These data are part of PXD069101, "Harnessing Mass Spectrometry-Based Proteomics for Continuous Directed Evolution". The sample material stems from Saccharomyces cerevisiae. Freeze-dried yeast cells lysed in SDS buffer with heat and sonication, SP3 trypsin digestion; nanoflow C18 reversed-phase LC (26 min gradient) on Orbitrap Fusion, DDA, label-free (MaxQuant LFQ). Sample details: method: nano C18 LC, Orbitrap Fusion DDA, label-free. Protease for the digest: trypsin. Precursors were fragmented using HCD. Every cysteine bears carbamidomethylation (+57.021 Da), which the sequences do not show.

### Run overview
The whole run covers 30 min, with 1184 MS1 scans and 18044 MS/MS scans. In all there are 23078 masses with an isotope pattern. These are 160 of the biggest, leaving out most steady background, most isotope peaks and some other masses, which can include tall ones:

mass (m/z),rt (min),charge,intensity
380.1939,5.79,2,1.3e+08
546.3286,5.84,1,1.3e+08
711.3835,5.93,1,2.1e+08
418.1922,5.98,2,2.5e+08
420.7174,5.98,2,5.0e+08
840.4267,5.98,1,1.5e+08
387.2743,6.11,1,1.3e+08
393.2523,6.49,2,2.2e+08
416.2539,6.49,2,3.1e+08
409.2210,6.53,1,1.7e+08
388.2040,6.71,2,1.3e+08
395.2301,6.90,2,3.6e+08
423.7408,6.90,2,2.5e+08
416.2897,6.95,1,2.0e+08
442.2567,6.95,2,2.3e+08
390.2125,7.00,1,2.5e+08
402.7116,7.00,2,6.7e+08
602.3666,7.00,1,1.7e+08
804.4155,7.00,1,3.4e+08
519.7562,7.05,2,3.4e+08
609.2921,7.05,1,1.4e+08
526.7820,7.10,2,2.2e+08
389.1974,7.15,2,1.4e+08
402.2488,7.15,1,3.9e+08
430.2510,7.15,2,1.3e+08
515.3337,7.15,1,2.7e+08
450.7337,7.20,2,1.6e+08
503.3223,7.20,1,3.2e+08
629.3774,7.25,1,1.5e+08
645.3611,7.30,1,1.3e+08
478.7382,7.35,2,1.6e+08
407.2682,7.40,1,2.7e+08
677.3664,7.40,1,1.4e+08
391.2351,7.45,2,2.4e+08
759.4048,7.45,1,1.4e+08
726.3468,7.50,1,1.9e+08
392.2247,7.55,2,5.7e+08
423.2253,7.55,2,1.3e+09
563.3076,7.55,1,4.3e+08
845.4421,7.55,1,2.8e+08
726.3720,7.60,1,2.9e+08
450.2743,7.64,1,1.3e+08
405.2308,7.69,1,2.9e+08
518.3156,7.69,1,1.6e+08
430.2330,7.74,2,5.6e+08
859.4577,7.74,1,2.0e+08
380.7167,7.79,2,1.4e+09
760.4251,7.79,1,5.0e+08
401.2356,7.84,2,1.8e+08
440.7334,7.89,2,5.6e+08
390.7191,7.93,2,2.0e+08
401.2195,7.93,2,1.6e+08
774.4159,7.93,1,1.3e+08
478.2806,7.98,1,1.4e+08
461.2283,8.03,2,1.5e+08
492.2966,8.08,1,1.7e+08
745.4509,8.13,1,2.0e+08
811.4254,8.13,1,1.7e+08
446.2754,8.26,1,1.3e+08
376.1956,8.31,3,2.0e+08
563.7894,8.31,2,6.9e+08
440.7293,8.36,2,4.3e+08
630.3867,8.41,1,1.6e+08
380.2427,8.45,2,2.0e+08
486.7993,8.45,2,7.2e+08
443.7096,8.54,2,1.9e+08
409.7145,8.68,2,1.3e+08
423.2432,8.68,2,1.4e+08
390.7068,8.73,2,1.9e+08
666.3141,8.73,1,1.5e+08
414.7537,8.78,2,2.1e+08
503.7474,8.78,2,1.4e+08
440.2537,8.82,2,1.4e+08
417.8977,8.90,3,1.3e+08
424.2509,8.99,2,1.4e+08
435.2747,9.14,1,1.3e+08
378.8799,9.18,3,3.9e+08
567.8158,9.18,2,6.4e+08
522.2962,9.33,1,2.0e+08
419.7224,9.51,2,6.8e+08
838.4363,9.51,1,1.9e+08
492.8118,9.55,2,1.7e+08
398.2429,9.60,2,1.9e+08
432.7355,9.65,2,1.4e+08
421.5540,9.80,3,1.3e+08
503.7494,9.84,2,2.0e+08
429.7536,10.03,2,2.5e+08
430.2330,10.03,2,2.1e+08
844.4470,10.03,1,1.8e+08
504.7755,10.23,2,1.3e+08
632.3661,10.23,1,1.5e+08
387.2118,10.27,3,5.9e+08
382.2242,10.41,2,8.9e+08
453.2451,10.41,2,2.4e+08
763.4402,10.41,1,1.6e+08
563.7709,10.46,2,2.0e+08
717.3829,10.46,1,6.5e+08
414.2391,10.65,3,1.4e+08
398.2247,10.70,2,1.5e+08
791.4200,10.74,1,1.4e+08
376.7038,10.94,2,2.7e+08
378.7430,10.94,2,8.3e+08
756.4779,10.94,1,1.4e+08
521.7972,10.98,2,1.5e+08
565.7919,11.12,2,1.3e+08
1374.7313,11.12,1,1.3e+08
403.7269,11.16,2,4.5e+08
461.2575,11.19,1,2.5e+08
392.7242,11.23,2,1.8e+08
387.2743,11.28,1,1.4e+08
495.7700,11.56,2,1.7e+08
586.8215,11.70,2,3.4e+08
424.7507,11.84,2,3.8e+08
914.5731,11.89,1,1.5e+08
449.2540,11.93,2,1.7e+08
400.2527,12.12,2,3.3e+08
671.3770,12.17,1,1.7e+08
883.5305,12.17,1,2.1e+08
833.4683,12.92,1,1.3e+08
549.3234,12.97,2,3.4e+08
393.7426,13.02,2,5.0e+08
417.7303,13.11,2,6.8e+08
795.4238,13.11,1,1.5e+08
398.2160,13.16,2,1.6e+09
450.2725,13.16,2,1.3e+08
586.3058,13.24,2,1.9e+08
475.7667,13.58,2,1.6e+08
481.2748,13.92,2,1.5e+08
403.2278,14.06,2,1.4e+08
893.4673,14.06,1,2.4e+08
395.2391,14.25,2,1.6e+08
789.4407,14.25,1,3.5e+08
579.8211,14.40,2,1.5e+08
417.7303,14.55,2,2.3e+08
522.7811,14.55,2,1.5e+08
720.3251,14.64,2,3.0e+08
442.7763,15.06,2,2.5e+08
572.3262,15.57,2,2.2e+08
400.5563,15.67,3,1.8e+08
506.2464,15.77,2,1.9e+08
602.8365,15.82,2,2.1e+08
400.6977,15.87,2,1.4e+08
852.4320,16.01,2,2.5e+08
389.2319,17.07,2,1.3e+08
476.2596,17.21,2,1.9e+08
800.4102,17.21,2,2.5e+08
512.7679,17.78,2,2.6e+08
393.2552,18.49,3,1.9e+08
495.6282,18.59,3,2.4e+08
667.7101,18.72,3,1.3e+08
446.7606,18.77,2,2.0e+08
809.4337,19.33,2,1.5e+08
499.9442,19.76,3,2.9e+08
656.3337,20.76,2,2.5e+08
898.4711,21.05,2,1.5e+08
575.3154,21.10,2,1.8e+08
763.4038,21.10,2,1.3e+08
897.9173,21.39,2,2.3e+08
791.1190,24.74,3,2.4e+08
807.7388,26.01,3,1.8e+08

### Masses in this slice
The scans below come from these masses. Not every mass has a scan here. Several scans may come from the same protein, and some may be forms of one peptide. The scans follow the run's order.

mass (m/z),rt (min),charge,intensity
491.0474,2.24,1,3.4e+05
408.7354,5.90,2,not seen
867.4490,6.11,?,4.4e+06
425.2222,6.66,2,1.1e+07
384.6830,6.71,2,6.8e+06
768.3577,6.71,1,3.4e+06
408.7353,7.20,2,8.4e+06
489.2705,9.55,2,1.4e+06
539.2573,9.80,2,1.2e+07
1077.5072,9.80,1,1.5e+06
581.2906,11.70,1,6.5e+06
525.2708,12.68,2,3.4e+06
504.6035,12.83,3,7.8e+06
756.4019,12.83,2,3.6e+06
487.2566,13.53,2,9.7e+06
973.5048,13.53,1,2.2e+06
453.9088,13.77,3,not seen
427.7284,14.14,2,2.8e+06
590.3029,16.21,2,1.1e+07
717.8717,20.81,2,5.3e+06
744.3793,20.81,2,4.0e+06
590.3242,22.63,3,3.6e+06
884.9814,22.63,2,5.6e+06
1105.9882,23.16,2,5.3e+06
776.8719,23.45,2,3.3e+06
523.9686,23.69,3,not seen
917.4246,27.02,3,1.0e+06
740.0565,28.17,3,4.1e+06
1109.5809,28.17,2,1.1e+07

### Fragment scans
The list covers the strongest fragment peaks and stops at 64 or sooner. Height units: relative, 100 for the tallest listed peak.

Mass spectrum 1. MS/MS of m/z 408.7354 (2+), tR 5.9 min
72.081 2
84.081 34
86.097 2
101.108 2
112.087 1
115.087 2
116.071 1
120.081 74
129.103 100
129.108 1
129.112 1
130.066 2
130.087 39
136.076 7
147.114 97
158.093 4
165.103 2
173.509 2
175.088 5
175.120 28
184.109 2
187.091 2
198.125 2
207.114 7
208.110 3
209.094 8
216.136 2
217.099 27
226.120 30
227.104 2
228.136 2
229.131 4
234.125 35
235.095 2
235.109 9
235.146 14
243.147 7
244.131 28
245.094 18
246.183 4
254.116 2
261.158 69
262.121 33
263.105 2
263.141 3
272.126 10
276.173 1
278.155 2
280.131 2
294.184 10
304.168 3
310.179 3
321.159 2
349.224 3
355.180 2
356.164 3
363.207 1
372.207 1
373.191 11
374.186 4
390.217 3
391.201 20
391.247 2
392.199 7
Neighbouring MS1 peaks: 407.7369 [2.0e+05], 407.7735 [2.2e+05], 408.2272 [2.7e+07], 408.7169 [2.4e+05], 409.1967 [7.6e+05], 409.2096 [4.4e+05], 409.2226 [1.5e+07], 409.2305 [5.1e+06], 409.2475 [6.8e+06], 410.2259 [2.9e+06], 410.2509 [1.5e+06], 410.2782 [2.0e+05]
Best match: KDNVVNK
P(correct): 0.55
Alternative assignments: -
Explained peaks:
- 72.08: Imm-V
- 84.08: Imm-K-NH3
- 101.11: a1
- 129.10: y1-H2O
- 130.09: y1-NH3
- 147.11: y1
- 216.14: a2
- 226.12: b2-H2O
- 227.10: b2-NH3
- 243.15: y2-H2O
- 244.13: b2
- 261.16: y2

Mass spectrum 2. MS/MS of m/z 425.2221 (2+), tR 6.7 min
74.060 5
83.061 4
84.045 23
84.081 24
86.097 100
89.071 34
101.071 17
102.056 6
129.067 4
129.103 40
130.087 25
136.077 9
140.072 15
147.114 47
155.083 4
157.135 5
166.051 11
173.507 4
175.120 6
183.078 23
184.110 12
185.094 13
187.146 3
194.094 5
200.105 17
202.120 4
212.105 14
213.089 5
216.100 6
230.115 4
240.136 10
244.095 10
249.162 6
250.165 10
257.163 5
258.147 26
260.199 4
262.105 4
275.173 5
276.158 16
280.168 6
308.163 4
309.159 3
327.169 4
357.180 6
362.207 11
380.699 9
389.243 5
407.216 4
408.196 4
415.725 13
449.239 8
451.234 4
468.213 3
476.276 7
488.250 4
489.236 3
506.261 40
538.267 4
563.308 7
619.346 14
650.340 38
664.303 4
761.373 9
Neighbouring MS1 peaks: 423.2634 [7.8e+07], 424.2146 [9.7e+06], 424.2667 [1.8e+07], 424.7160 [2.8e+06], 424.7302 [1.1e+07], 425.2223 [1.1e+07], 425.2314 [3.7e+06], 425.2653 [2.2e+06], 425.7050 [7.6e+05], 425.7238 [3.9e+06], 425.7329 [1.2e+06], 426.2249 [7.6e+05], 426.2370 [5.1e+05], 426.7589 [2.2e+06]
Best match: AQSSSIEK
P(correct): 0.99
Alternative assignments: -
Explained peaks:
- 84.05: Imm-E-H2O
- 84.08: Imm-K-NH3
- 86.10: Imm-L/I
- 101.07: Imm-Q
- 102.06: Imm-E
- 129.10: y1-H2O
- 130.09: y1-NH3
- 147.11: y1
- 183.08: b2-NH3
- 200.11: b2
- 216.10: QS internal
- 244.10: SSS-H2O internal
- 258.15: y2-H2O
- 262.11: SSS internal
- 276.16: y2
- 380.70: y7-H2O(2+)
- 389.24: y3
- 476.28: y4
- 563.31: y5
- 650.34: y6
- 761.37: y7-NH3

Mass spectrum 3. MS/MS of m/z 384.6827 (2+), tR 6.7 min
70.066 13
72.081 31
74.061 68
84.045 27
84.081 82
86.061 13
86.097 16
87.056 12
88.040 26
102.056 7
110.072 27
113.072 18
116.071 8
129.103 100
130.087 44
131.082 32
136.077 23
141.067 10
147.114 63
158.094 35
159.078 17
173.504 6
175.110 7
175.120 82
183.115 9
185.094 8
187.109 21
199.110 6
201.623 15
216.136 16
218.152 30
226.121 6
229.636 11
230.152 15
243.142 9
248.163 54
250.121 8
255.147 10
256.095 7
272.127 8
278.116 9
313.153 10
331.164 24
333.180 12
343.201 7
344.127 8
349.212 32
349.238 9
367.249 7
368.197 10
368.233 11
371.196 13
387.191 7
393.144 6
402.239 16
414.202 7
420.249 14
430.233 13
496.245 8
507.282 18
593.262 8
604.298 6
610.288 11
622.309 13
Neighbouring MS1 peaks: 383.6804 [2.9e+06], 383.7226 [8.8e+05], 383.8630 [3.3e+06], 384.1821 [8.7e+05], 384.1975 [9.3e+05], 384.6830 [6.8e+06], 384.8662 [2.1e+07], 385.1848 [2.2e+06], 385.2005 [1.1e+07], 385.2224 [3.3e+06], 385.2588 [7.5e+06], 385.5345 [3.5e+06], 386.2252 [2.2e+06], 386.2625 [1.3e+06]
Best match: GTNYDAK
P(correct): 0.98
Alternative assignments: -
Explained peaks:
- 74.06: Imm-T
- 84.08: Imm-K-NH3
- 87.06: Imm-N
- 88.04: Imm-D
- 129.10: y1-H2O
- 130.09: y1-NH3
- 131.08: a2
- 136.08: Imm-Y
- 141.07: b2-H2O
- 147.11: y1
- 159.08: b2
- 218.15: y2
- 256.10: b3-NH3
- 333.18: y3
- 393.14: NYD internal
- 496.25: y4
- 593.26: y5-NH3
- 610.29: y5
Probable second peptide in the scan: SKDVTDSATTK/3 at m/z 384.87, with b2 216.14, y2 248.16, b3 331.16, y3 349.21, y4 420.25, b4 430.23, y5 507.28, y6 622.31

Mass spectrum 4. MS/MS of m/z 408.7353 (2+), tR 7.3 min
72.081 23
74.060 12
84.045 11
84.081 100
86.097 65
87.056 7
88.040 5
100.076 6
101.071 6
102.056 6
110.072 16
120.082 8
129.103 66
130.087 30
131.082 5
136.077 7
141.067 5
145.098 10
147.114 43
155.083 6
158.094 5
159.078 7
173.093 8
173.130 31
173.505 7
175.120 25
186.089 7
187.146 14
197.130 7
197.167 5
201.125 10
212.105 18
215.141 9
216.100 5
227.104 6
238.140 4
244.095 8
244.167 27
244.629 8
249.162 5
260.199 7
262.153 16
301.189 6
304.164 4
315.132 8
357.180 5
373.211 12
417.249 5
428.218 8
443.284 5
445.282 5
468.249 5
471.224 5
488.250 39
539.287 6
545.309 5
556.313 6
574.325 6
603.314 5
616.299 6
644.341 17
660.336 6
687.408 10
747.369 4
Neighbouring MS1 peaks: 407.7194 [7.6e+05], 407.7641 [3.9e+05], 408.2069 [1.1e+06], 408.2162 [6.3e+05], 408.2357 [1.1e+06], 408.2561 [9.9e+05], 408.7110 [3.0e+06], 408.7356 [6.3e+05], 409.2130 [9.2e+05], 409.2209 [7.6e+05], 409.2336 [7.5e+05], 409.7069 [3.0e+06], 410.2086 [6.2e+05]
Best match: KGVEAAGGK
P(correct): 0.70
Alternative assignments: GQEKLNK (0.20)
Different peptides fit this precursor.
Explained peaks (best match):
- 72.08: Imm-V
- 84.05: Imm-E-H2O
- 84.08: Imm-K-NH3
- 102.06: Imm-E
- 129.10: y1-H2O
- 130.09: y1-NH3
- 147.11: y1
- 468.25: b5-NH3
- 539.29: b6-NH3
- 556.31: b6

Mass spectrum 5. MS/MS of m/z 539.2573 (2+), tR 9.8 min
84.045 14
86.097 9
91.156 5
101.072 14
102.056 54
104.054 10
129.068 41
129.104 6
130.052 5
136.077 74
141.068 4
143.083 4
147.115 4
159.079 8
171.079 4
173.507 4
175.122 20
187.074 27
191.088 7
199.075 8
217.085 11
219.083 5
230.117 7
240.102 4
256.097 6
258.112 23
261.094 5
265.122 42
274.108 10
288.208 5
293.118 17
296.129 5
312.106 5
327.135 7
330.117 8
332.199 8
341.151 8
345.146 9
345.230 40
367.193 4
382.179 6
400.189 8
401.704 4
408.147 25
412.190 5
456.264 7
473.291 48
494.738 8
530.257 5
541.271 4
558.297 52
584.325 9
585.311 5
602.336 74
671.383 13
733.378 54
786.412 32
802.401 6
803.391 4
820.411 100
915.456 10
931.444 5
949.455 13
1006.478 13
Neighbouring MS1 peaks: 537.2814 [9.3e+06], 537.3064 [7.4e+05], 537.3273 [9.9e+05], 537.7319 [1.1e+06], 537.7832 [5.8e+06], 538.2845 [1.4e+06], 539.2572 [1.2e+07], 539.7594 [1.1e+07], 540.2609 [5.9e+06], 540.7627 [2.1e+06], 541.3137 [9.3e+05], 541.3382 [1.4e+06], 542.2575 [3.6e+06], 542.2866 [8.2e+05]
Best match: AGESMEQGLR
P(correct): 0.99
Alternative assignments: -
Explained peaks:
- 84.05: Imm-E-H2O
- 86.10: Imm-L/I
- 101.07: a2
- 102.06: Imm-E
- 104.05: Imm-M
- 129.07: b2
- 159.08: GE-CO internal
- 175.12: y1
- 187.07: GE internal
- 191.09: SM-CO internal
- 199.08: ES-H2O internal
- 217.09: ES internal
- 219.08: SM internal
- 230.12: a3
- 240.10: b3-H2O
- 256.10: GES-H2O internal
- 258.11: b3
- 261.09: ME internal
- 274.11: GES internal
- 288.21: y2
- 327.14: b4-H2O
- 345.15: b4
- 345.23: y3
- 367.19: y6(2+)
- 401.70: y7-H2O(2+)
- 456.26: y4-NH3
- 473.29: y4
- 494.74: y9-H2O(2+)
- 530.26: precursor-H2O(2+)
- 584.33: y5-H2O
- 585.31: y5-NH3
- 602.34: y5
- 733.38: y6
- 802.40: y7-H2O
- 803.39: y7-NH3
- 820.41: y7
- 931.44: y8-H2O
- 949.46: y8
- 1006.48: y9
Probable second peptide in the scan: YEDLPENAK/2 at m/z 539.76, with y1 147.12, b2 293.12, y3 332.20, b3 408.15, y5 558.30, y6 671.38, y7 786.41, y8 915.46

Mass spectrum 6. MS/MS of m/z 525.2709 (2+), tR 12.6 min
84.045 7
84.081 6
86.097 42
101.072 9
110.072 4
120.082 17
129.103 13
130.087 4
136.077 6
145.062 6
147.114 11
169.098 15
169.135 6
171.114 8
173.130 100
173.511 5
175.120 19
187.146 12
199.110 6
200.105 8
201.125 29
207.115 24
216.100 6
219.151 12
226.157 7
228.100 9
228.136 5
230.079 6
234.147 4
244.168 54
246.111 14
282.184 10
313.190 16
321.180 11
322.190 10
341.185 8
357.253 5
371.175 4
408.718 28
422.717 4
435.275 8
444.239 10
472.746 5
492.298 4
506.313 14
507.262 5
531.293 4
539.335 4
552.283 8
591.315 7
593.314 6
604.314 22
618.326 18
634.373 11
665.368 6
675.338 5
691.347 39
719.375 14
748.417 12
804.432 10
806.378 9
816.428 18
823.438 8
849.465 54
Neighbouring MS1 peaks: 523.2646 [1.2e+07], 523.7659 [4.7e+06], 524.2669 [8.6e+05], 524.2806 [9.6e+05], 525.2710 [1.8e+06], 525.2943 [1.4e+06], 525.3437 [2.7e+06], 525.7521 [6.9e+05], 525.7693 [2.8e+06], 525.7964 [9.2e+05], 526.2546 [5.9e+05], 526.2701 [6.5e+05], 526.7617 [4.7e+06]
Best match: SGTISPWSSK
P(correct): 0.99
Alternative assignments: -
Explained peaks:
- 84.08: Imm-K-NH3
- 86.10: Imm-L/I
- 129.10: y1-H2O
- 130.09: y1-NH3
- 145.06: b2
- 147.11: y1
- 228.10: b3-H2O
- 234.15: y2
- 246.11: b3
- 321.18: y3
- 341.19: b4-H2O
- 371.18: SPW internal
- 444.24: y8-H2O(2+)
- 472.75: y9-H2O(2+)
- 507.26: y4
- 604.31: y5
- 691.35: y6
- 804.43: y7

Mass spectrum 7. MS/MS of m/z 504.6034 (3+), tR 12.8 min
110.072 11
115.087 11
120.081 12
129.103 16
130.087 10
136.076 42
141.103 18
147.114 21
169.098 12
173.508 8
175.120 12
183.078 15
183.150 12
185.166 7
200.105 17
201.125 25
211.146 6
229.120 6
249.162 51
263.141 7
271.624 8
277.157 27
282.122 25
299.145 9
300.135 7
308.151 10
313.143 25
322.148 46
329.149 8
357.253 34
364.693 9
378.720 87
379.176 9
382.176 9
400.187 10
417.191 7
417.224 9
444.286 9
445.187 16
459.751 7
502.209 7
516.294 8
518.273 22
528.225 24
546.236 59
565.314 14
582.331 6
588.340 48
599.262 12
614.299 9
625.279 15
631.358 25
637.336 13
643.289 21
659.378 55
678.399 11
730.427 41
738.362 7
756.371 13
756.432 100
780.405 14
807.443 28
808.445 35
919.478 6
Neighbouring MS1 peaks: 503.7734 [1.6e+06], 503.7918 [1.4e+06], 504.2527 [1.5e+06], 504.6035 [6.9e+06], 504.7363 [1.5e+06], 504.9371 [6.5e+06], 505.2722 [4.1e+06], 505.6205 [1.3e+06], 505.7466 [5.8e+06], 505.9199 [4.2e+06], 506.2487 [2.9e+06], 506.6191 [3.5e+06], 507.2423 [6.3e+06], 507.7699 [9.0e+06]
Best match: SGHYTPIPAGSSPLK
P(correct): 0.99
Alternative assignments: -
Explained peaks:
- 110.07: Imm-H
- 129.10: y1-H2O
- 130.09: y1-NH3
- 136.08: Imm-Y
- 141.10: PA-CO internal
- 147.11: y1
- 169.10: PA internal
- 183.15: PI-CO internal
- 211.15: PI internal
- 282.12: b3
- 313.14: b6-H2O(2+)
- 322.15: b6(2+)
- 329.15: GSSP internal
- 357.25: y3
- 378.72: y8(2+)
- 400.19: PAGSS internal
- 417.19: a4
- 444.29: y4
- 445.19: b4
- 528.23: b5-H2O
- 546.24: b5
- 588.34: y6
- 625.28: b6-H2O
- 643.29: b6
- 659.38: y7
- 738.36: b7-H2O
- 756.37: b7
- 756.43: y8
Probable second peptide in the scan: YIVLTGNAR/2 at m/z 503.79, with y1 175.12, b2 277.16, y4 417.22, y5 518.27, y6 631.36, y7 730.43

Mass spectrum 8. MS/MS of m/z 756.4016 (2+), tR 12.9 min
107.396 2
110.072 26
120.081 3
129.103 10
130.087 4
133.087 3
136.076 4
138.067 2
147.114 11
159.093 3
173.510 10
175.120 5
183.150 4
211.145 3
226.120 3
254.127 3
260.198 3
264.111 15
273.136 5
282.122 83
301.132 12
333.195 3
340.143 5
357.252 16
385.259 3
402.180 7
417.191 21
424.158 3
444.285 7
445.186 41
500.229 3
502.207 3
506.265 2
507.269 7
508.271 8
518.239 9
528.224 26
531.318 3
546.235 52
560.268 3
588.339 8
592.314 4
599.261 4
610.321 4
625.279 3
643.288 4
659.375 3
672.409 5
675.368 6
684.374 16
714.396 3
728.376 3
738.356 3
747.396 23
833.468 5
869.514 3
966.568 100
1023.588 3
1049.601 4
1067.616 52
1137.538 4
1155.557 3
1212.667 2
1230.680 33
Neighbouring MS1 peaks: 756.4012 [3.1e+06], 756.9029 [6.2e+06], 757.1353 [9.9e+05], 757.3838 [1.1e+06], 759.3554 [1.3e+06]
Same neutral mass as scan 7, in a different charge state and at about the same time. Recurring here: that scan's b4, b5, b6, y1, y3, y4, y6 and y7.
Best match: SGHYTPIPAGSSPLK
P(correct): 0.99
Alternative assignments: -
Explained peaks:
- 110.07: Imm-H
- 129.10: y1-H2O
- 130.09: y1-NH3
- 136.08: Imm-Y
- 147.11: y1
- 183.15: PI-CO internal
- 211.15: PI internal
- 226.12: PAG internal
- 254.13: a3
- 260.20: y2
- 264.11: b3-H2O
- 273.14: HY-CO internal
- 282.12: b3
- 301.13: HY internal
- 357.25: y3
- 402.18: HYT internal
- 417.19: a4
- 444.29: y4
- 445.19: b4
- 518.24: a5
- 528.22: b5-H2O
- 531.32: y5
- 546.24: b5
- 588.34: y6
- 625.28: b6-H2O
- 643.29: b6
- 659.38: y7
- 675.37: y13-H2O(2+)
- 684.37: y13(2+)
- 738.36: b7-H2O
- 747.40: precursor-H2O(2+)
- 869.51: y9
- 966.57: y10
- 1049.60: y11-H2O
- 1067.62: y11
- 1137.54: b12-H2O
- 1155.56: b12
- 1212.67: y12-H2O
- 1230.68: y12

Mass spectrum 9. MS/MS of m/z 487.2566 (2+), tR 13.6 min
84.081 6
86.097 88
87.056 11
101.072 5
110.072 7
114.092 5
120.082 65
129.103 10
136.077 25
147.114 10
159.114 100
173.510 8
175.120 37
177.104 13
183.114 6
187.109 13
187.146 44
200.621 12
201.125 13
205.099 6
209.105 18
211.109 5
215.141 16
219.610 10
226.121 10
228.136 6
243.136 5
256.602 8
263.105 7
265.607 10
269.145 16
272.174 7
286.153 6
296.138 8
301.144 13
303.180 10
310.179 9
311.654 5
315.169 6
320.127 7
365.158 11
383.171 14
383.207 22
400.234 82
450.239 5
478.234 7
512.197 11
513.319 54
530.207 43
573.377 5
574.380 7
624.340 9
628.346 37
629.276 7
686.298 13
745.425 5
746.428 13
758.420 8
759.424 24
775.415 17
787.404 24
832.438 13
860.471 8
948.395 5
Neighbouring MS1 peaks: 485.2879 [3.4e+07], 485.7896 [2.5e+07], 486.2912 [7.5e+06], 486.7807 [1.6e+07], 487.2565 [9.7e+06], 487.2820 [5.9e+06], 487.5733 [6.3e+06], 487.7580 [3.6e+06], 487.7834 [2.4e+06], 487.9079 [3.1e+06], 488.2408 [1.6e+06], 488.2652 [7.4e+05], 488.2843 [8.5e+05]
Best match: SVYSNLYK
P(correct): 0.95
Alternative assignments: -
Explained peaks:
- 84.08: Imm-K-NH3
- 86.10: Imm-L/I
- 87.06: Imm-N
- 129.10: y1-H2O
- 136.08: Imm-Y
- 147.11: y1
- 159.11: a2
- 187.11: b2
- 310.18: y2
- 315.17: SNL internal
- 478.23: YSNL internal
- 624.34: y5
- 787.40: y6

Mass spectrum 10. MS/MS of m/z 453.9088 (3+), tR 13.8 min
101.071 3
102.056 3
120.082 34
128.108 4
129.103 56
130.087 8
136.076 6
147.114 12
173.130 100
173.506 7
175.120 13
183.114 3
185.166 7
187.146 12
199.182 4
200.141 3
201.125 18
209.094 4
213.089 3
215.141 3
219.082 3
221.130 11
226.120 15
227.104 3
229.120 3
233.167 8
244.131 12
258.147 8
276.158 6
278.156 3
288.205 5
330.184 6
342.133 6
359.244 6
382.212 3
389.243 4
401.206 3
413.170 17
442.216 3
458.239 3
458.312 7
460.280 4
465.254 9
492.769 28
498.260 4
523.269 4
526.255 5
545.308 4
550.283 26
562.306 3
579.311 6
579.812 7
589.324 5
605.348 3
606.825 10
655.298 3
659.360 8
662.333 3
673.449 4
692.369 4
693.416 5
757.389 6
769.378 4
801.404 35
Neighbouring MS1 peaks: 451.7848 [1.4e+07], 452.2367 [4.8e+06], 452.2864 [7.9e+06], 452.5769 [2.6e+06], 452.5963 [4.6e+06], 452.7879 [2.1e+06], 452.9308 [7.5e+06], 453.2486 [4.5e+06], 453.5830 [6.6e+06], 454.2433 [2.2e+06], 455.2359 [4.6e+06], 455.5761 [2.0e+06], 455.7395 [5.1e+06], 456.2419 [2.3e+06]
Best match: FLDARPDEQLR
P(correct): 0.99
Alternative assignments: -
Explained peaks:
- 101.07: Imm-Q
- 102.06: Imm-E
- 120.08: Imm-F
- 175.12: y1
- 233.17: a2
- 288.21: y2
- 342.13: PDE internal
- 492.77: y8(2+)
- 545.31: y4
- 550.28: y9(2+)
- 606.83: y10(2+)
- 757.39: y6

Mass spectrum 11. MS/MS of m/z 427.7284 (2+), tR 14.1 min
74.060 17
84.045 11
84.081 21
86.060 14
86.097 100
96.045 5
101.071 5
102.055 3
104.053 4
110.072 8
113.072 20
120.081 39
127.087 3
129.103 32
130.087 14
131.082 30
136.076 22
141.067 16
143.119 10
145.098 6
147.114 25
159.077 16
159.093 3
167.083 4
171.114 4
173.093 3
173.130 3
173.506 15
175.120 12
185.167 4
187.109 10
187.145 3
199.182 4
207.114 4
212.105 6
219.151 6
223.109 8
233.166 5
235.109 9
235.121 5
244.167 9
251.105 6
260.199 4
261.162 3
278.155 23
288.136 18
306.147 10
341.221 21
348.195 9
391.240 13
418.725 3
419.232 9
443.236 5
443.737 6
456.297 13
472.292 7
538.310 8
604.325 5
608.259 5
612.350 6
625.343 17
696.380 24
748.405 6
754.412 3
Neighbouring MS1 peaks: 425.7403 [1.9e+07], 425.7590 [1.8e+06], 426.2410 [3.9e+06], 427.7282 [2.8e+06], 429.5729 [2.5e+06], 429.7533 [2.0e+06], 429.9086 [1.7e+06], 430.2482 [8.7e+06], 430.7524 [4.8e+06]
Best match: GTASFLMK
P(correct): 0.99
Alternative assignments: -
Explained peaks:
- 74.06: Imm-T
- 84.08: Imm-K-NH3
- 86.10: Imm-L/I
- 104.05: Imm-M
- 120.08: Imm-F
- 129.10: y1-H2O
- 130.09: y1-NH3
- 131.08: a2
- 141.07: b2-H2O
- 145.10: TA-CO internal
- 147.11: y1
- 159.08: b2
- 173.09: TA internal
- 207.11: SF-CO internal
- 212.11: b3-H2O
- 233.17: FL-CO internal
- 235.11: SF internal
- 261.16: FL internal
- 278.16: y2
- 288.14: ASF-H2O internal
- 306.15: ASF internal
- 348.20: SFL internal
- 391.24: y3
- 418.73: precursor-H2O(2+)
- 419.23: ASFL internal
- 538.31: y4
- 625.34: y5
- 696.38: y6

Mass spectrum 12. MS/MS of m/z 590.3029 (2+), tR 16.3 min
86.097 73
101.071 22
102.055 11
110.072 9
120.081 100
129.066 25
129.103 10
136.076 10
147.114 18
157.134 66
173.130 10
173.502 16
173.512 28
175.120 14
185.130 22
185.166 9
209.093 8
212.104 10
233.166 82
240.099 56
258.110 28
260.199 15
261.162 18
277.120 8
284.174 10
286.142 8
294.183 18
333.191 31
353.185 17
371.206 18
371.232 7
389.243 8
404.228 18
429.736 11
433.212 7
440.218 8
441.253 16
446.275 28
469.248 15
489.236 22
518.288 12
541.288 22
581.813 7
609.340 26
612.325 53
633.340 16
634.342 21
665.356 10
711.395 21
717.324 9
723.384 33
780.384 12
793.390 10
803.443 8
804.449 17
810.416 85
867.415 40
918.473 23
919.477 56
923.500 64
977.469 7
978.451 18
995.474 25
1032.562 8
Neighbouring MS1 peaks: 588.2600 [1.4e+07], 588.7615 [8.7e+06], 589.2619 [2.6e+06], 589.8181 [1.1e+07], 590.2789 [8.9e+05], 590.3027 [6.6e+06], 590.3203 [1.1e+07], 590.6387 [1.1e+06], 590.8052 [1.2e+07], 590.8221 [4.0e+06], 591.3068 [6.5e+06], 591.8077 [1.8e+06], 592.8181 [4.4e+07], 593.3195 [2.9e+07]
Best match: ALQSDFEEIK
P(correct): 0.99
Alternative assignments: -
Explained peaks:
- 86.10: Imm-L/I
- 101.07: Imm-Q
- 102.06: Imm-E
- 120.08: Imm-F
- 129.10: y1-H2O
- 147.11: y1
- 157.13: a2
- 185.13: b2
- 260.20: y2
- 371.23: y3-H2O
- 389.24: y3
- 489.24: y8-H2O(2+)
- 518.29: y4
- 665.36: y5
- 780.38: y6
- 867.42: y7
- 977.47: y8-H2O
- 978.45: y8-NH3
- 995.47: y8

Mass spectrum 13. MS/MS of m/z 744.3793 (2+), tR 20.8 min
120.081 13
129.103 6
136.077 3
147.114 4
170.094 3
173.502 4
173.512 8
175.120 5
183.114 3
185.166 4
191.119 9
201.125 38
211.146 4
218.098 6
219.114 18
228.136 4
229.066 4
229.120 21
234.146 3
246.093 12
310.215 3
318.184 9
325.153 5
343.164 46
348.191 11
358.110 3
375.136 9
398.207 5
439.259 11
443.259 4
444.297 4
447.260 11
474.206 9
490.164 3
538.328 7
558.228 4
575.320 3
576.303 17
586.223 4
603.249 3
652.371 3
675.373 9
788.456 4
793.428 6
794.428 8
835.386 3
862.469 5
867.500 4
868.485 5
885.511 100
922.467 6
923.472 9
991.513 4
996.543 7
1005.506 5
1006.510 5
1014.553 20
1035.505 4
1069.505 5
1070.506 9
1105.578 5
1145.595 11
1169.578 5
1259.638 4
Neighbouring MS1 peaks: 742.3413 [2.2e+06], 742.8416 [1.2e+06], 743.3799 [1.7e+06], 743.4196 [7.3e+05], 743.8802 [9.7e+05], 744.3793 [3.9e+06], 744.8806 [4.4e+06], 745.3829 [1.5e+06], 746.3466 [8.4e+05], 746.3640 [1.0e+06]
Best match: DLNMEPLVEVNSK
P(correct): 0.99
Alternative assignments: -
Explained peaks:
- 129.10: y1-H2O
- 147.11: y1
- 201.13: a2
- 211.15: PL internal
- 218.10: NM-CO internal
- 228.14: LN internal
- 229.12: b2
- 234.15: y2
- 246.09: NM internal
- 310.22: PLV internal
- 325.15: b3-H2O
- 343.16: b3
- 348.19: y3
- 375.14: NME internal
- 439.26: EPLV internal
- 443.26: y8(2+)
- 447.26: y4
- 474.21: b4
- 538.33: PLVEV internal
- 576.30: y5
- 586.22: b5-NH3
- 603.25: b5
- 652.37: PLVEVN internal
- 675.37: y6
- 788.46: y7
- 867.50: y8-H2O
- 868.49: y8-NH3
- 885.51: y8
- 996.54: y9-H2O
- 1014.55: y9
- 1145.60: y10
- 1259.64: y11

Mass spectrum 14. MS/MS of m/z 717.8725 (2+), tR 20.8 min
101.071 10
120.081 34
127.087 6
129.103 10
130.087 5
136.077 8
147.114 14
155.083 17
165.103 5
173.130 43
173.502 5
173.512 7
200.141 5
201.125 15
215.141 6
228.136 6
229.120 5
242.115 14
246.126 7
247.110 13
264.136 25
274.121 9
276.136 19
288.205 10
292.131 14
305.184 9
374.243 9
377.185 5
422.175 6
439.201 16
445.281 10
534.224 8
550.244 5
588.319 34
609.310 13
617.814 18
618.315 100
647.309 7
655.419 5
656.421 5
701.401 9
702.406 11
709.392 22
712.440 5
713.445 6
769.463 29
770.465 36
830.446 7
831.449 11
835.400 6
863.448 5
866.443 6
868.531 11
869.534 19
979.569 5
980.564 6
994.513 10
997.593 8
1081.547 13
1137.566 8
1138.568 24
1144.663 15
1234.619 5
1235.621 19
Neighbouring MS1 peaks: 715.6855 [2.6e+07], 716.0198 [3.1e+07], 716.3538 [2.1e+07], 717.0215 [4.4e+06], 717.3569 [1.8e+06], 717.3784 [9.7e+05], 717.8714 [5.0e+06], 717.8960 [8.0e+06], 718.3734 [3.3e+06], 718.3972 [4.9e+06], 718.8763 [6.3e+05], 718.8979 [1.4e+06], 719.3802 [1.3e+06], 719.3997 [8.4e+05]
Best match: TVPGSYELPWGTK
P(correct): 0.99
Alternative assignments: -
Explained peaks:
- 129.10: y1-H2O
- 130.09: y1-NH3
- 136.08: Imm-Y
- 147.11: y1
- 173.13: a2
- 201.13: b2
- 242.12: PGS internal
- 305.18: y3
- 534.22: PGSYE internal
- 588.32: y5
- 617.81: y11(2+)
- 647.31: PGSYEL internal
- 701.40: y6
- 830.45: y7
- 1137.57: y10
- 1234.62: y11

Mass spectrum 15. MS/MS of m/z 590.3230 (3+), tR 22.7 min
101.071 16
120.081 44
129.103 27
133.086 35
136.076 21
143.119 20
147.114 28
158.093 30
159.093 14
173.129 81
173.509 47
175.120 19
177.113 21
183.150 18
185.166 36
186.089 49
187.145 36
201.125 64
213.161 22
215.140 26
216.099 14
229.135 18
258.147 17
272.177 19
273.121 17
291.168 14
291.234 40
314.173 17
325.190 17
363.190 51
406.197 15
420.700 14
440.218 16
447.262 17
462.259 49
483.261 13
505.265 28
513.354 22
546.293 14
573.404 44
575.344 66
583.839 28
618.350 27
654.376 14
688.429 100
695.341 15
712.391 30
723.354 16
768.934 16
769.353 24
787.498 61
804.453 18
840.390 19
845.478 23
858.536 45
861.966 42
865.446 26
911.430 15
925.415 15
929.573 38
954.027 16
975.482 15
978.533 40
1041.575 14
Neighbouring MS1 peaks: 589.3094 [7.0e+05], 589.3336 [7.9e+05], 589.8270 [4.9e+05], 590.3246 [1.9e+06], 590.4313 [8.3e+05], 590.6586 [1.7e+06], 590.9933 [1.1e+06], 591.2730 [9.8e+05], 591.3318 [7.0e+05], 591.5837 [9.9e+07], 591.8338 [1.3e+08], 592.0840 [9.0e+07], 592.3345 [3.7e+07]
Best match: NASPINDGAAAVILVSEK
P(correct): 0.99
Alternative assignments: -
Explained peaks:
- 129.10: y1-H2O
- 147.11: y1
- 158.09: a2
- 186.09: b2
- 258.15: y2-H2O
- 273.12: b3
- 325.19: PIN internal
- 363.19: y3
- 440.22: PIND internal
- 462.26: y4
- 483.26: b5
- 575.34: y5
- 688.43: y6
- 769.35: b8
- 787.50: y7
- 840.39: b9
- 858.54: y8
- 911.43: b10
- 929.57: y9

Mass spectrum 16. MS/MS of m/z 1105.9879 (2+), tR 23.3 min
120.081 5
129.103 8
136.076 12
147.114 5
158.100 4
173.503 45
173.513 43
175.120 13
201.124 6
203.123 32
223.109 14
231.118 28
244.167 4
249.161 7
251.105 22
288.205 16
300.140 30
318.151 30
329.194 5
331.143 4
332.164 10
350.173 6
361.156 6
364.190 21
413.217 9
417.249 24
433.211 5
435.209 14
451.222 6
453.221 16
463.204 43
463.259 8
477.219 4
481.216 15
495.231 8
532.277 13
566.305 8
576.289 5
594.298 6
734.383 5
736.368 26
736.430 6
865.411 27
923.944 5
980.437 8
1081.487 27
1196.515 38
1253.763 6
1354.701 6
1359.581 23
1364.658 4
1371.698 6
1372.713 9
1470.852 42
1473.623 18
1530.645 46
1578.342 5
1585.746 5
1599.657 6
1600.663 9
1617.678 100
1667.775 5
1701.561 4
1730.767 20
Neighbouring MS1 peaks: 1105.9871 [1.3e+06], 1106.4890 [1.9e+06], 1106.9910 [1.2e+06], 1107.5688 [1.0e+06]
Best match: MVSYISGNYDTDEGFDELR
P(correct): 0.99
Alternative assignments: -
Explained peaks:
- 120.08: Imm-F
- 136.08: Imm-Y
- 175.12: y1
- 201.12: IS internal
- 203.12: a2
- 223.11: SY-CO internal
- 231.12: b2
- 251.11: SY internal
- 288.21: y2
- 300.14: b3-H2O
- 318.15: b3
- 332.16: VSY-H2O internal
- 350.17: VSY internal
- 364.19: SYI internal
- 417.25: y3
- 451.22: SYIS internal
- 453.22: a4
- 463.20: b4-H2O
- 463.26: VSYI internal
- 481.22: b4
- 532.28: y4
- 566.31: a5
- 576.29: b5-H2O
- 594.30: b5
- 736.37: y6
- 865.41: y7
- 980.44: y8
- 1081.49: y9
- 1196.52: y10
- 1359.58: y11
- 1473.62: y12
- 1530.65: y13
- 1599.66: y14-H2O
- 1600.66: y14-NH3
- 1617.68: y14
- 1730.77: y15

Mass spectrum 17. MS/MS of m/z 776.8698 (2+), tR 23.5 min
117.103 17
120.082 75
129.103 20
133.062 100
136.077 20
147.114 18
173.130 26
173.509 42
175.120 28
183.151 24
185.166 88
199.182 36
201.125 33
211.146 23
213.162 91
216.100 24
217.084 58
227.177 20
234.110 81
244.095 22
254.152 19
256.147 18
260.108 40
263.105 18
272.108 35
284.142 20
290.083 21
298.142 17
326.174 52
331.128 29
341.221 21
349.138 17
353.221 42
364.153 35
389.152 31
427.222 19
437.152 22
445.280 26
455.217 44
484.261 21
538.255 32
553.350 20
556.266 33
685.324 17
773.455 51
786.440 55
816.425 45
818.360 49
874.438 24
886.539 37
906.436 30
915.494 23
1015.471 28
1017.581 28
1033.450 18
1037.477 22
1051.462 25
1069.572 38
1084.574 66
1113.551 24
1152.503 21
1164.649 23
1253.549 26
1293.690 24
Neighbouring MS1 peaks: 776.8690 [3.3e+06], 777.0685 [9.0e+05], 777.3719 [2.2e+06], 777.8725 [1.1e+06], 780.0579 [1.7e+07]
Best match: LVMSAPIDETFDTN
P(correct): 0.90
Alternative assignments: -
Explained peaks:
- 120.08: Imm-F
- 133.06: y1
- 185.17: a2
- 213.16: b2
- 216.10: y2-H2O
- 217.08: y2-NH3
- 234.11: y2
- 326.17: PID internal
- 331.13: y3-H2O
- 349.14: y3
- 364.15: TFD internal
- 455.22: PIDE internal
- 484.26: b5-H2O
- 556.27: PIDET internal
- 1033.45: y9-H2O
- 1051.46: y9

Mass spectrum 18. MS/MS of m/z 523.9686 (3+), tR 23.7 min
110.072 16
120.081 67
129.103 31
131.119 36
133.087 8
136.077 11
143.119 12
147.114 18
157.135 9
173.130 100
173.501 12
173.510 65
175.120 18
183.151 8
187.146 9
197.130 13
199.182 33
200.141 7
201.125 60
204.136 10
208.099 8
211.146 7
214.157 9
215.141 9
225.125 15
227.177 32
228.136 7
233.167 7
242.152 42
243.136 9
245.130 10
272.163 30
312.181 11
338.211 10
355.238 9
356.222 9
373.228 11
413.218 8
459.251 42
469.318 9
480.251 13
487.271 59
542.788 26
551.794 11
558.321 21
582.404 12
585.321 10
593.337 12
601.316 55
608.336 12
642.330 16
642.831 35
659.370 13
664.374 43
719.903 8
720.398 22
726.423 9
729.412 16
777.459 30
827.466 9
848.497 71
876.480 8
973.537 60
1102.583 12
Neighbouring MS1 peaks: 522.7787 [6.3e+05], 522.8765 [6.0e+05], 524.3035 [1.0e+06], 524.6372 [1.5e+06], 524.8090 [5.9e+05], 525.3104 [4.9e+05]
Best match: LQLLEPFKPWNGK
P(correct): 0.99
Alternative assignments: -
Explained peaks:
- 120.08: Imm-F
- 129.10: y1-H2O
- 147.11: y1
- 204.14: y2
- 214.16: a2
- 225.13: b2-NH3
- 242.15: b2
- 338.21: b3-NH3
- 355.24: b3
- 356.22: LLE internal
- 373.23: PFK internal
- 487.27: y8(2+)
- 542.79: y9-H2O(2+)
- 551.79: y9(2+)
- 601.32: y5
- 608.34: y10(2+)
- 719.90: y12-H2O(2+)
- 720.40: y12-NH3(2+)
- 729.41: y6
- 876.48: y7
- 973.54: y8
- 1102.58: y9
Probable second peptide in the scan: KLNLILDDGGDLTTLVHEK/4 at m/z 524.30, with y3 413.22, b4 469.32, b5 582.40, y6 726.42, y7 827.47

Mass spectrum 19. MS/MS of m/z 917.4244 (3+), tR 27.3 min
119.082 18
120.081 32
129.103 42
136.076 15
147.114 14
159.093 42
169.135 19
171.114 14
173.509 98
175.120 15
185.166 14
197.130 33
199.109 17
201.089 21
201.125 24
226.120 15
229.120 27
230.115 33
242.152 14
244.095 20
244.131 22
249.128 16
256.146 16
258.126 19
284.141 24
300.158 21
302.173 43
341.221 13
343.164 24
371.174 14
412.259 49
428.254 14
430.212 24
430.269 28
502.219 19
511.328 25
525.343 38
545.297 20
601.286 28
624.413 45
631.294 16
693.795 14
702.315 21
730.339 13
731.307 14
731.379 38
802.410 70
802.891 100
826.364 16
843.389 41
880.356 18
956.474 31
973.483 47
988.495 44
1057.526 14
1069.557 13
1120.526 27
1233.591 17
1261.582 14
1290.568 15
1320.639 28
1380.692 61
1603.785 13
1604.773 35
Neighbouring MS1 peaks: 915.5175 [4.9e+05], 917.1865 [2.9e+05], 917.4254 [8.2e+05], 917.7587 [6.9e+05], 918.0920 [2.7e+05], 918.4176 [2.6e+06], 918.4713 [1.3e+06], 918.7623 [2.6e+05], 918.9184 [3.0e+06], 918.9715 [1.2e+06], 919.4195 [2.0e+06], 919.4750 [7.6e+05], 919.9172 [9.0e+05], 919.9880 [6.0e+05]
Best match: LDPTNDDDKEFINNMWAWDKPVS
P(correct): 0.90
Alternative assignments: -
Explained peaks:
- 120.08: Imm-F
- 159.09: Imm-W
- 201.13: a2
- 229.12: b2
- 302.17: y3
- 412.26: y4-H2O
- 430.21: WDK internal
- 430.27: y4
- 545.30: y5
- 731.38: y6
- 802.41: y7
- 988.50: y8
- 1233.59: y10
- 1261.58: y21(2+)
- 1290.57: b11

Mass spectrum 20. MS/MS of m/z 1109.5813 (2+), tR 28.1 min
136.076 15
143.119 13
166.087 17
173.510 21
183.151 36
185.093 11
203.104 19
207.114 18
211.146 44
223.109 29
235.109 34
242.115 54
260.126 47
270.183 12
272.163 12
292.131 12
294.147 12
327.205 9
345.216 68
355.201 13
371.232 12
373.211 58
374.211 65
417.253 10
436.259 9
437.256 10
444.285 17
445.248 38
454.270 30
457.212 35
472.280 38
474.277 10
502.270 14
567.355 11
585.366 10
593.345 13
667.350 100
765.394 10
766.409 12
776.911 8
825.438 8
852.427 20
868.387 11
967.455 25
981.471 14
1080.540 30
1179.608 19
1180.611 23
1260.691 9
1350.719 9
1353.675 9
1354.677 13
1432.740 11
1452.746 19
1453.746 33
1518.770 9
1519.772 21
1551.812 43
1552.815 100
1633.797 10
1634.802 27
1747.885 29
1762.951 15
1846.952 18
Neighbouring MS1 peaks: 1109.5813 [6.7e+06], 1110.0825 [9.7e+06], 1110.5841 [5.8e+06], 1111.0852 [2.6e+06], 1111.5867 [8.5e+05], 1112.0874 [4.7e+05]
Best match: TTGIVLDSGDGVTHVVPIYAGF
P(correct): 0.99
Alternative assignments: -
Explained peaks:
- 136.08: Imm-Y
- 166.09: y1
- 185.09: b2-H2O
- 203.10: b2
- 223.11: y2
- 242.12: b3-H2O
- 260.13: b3
- 270.18: GIV internal
- 272.16: TGI internal
- 292.13: YAG internal
- 294.15: y3
- 345.22: a4
- 355.20: b4-H2O
- 371.23: TGIV internal
- 373.21: b4
- 374.21: PIY internal
- 437.26: VTHV internal
- 444.29: a5
- 445.25: PIYA internal
- 454.27: b5-H2O
- 457.21: y4
- 472.28: b5
- 502.27: PIYAG internal
- 567.36: b6-H2O
- 585.37: b6
- 667.35: y6
- 1353.68: b14
- 1354.68: b14 isotope
- 1452.75: b15
- 1453.75: b15 isotope
- 1518.77: y15
- 1551.81: b16
- 1633.80: y16

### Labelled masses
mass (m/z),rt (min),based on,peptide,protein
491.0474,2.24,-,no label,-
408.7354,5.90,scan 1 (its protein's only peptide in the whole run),KDNVVNK (uncertain),"ARG2, if the peptide is right (rests on one peptide)"
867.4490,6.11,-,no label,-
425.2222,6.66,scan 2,AQSSSIEK,ACT1
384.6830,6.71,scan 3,GTNYDAK,ARO4
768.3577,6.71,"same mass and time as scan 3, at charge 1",GTNYDAK,ARO4
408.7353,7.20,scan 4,KGVEAAGGK (uncertain),"YCP4, if the peptide is right"
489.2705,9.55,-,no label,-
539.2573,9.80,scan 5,AGESMEQGLR,FUR1
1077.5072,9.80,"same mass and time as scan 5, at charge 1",AGESMEQGLR,FUR1
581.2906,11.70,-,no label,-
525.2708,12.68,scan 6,SGTISPWSSK,ADE6
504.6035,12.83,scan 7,SGHYTPIPAGSSPLK,CBF5
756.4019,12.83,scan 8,SGHYTPIPAGSSPLK,CBF5
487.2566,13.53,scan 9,SVYSNLYK,ATP20
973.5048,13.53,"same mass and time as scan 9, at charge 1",SVYSNLYK,ATP20
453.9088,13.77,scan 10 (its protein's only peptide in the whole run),FLDARPDEQLR,RIA1 (rests on one peptide)
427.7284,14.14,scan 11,GTASFLMK,YCR090C
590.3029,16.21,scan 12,ALQSDFEEIK,DAK1
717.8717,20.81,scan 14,TVPGSYELPWGTK,RIB4
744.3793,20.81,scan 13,DLNMEPLVEVNSK,TRP3
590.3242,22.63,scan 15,NASPINDGAAAVILVSEK,ERG10
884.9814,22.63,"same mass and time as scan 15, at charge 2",NASPINDGAAAVILVSEK,ERG10
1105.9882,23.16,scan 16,MVSYISGNYDTDEGFDELR,ZWF1
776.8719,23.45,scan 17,LVMSAPIDETFDTN,PFK1
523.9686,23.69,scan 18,LQLLEPFKPWNGK,ACO2
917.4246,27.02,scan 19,LDPTNDDDKEFINNMWAWDKPVS,CAM1
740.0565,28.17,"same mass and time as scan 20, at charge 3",TTGIVLDSGDGVTHVVPIYAGF,ACT1
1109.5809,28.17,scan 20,TTGIVLDSGDGVTHVVPIYAGF,ACT1

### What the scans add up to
- Scans 2 and 20: 2 peptides of Actin (ACT1, P60010). These scans cover residues 148-169 and 231-238 of its 375 residues.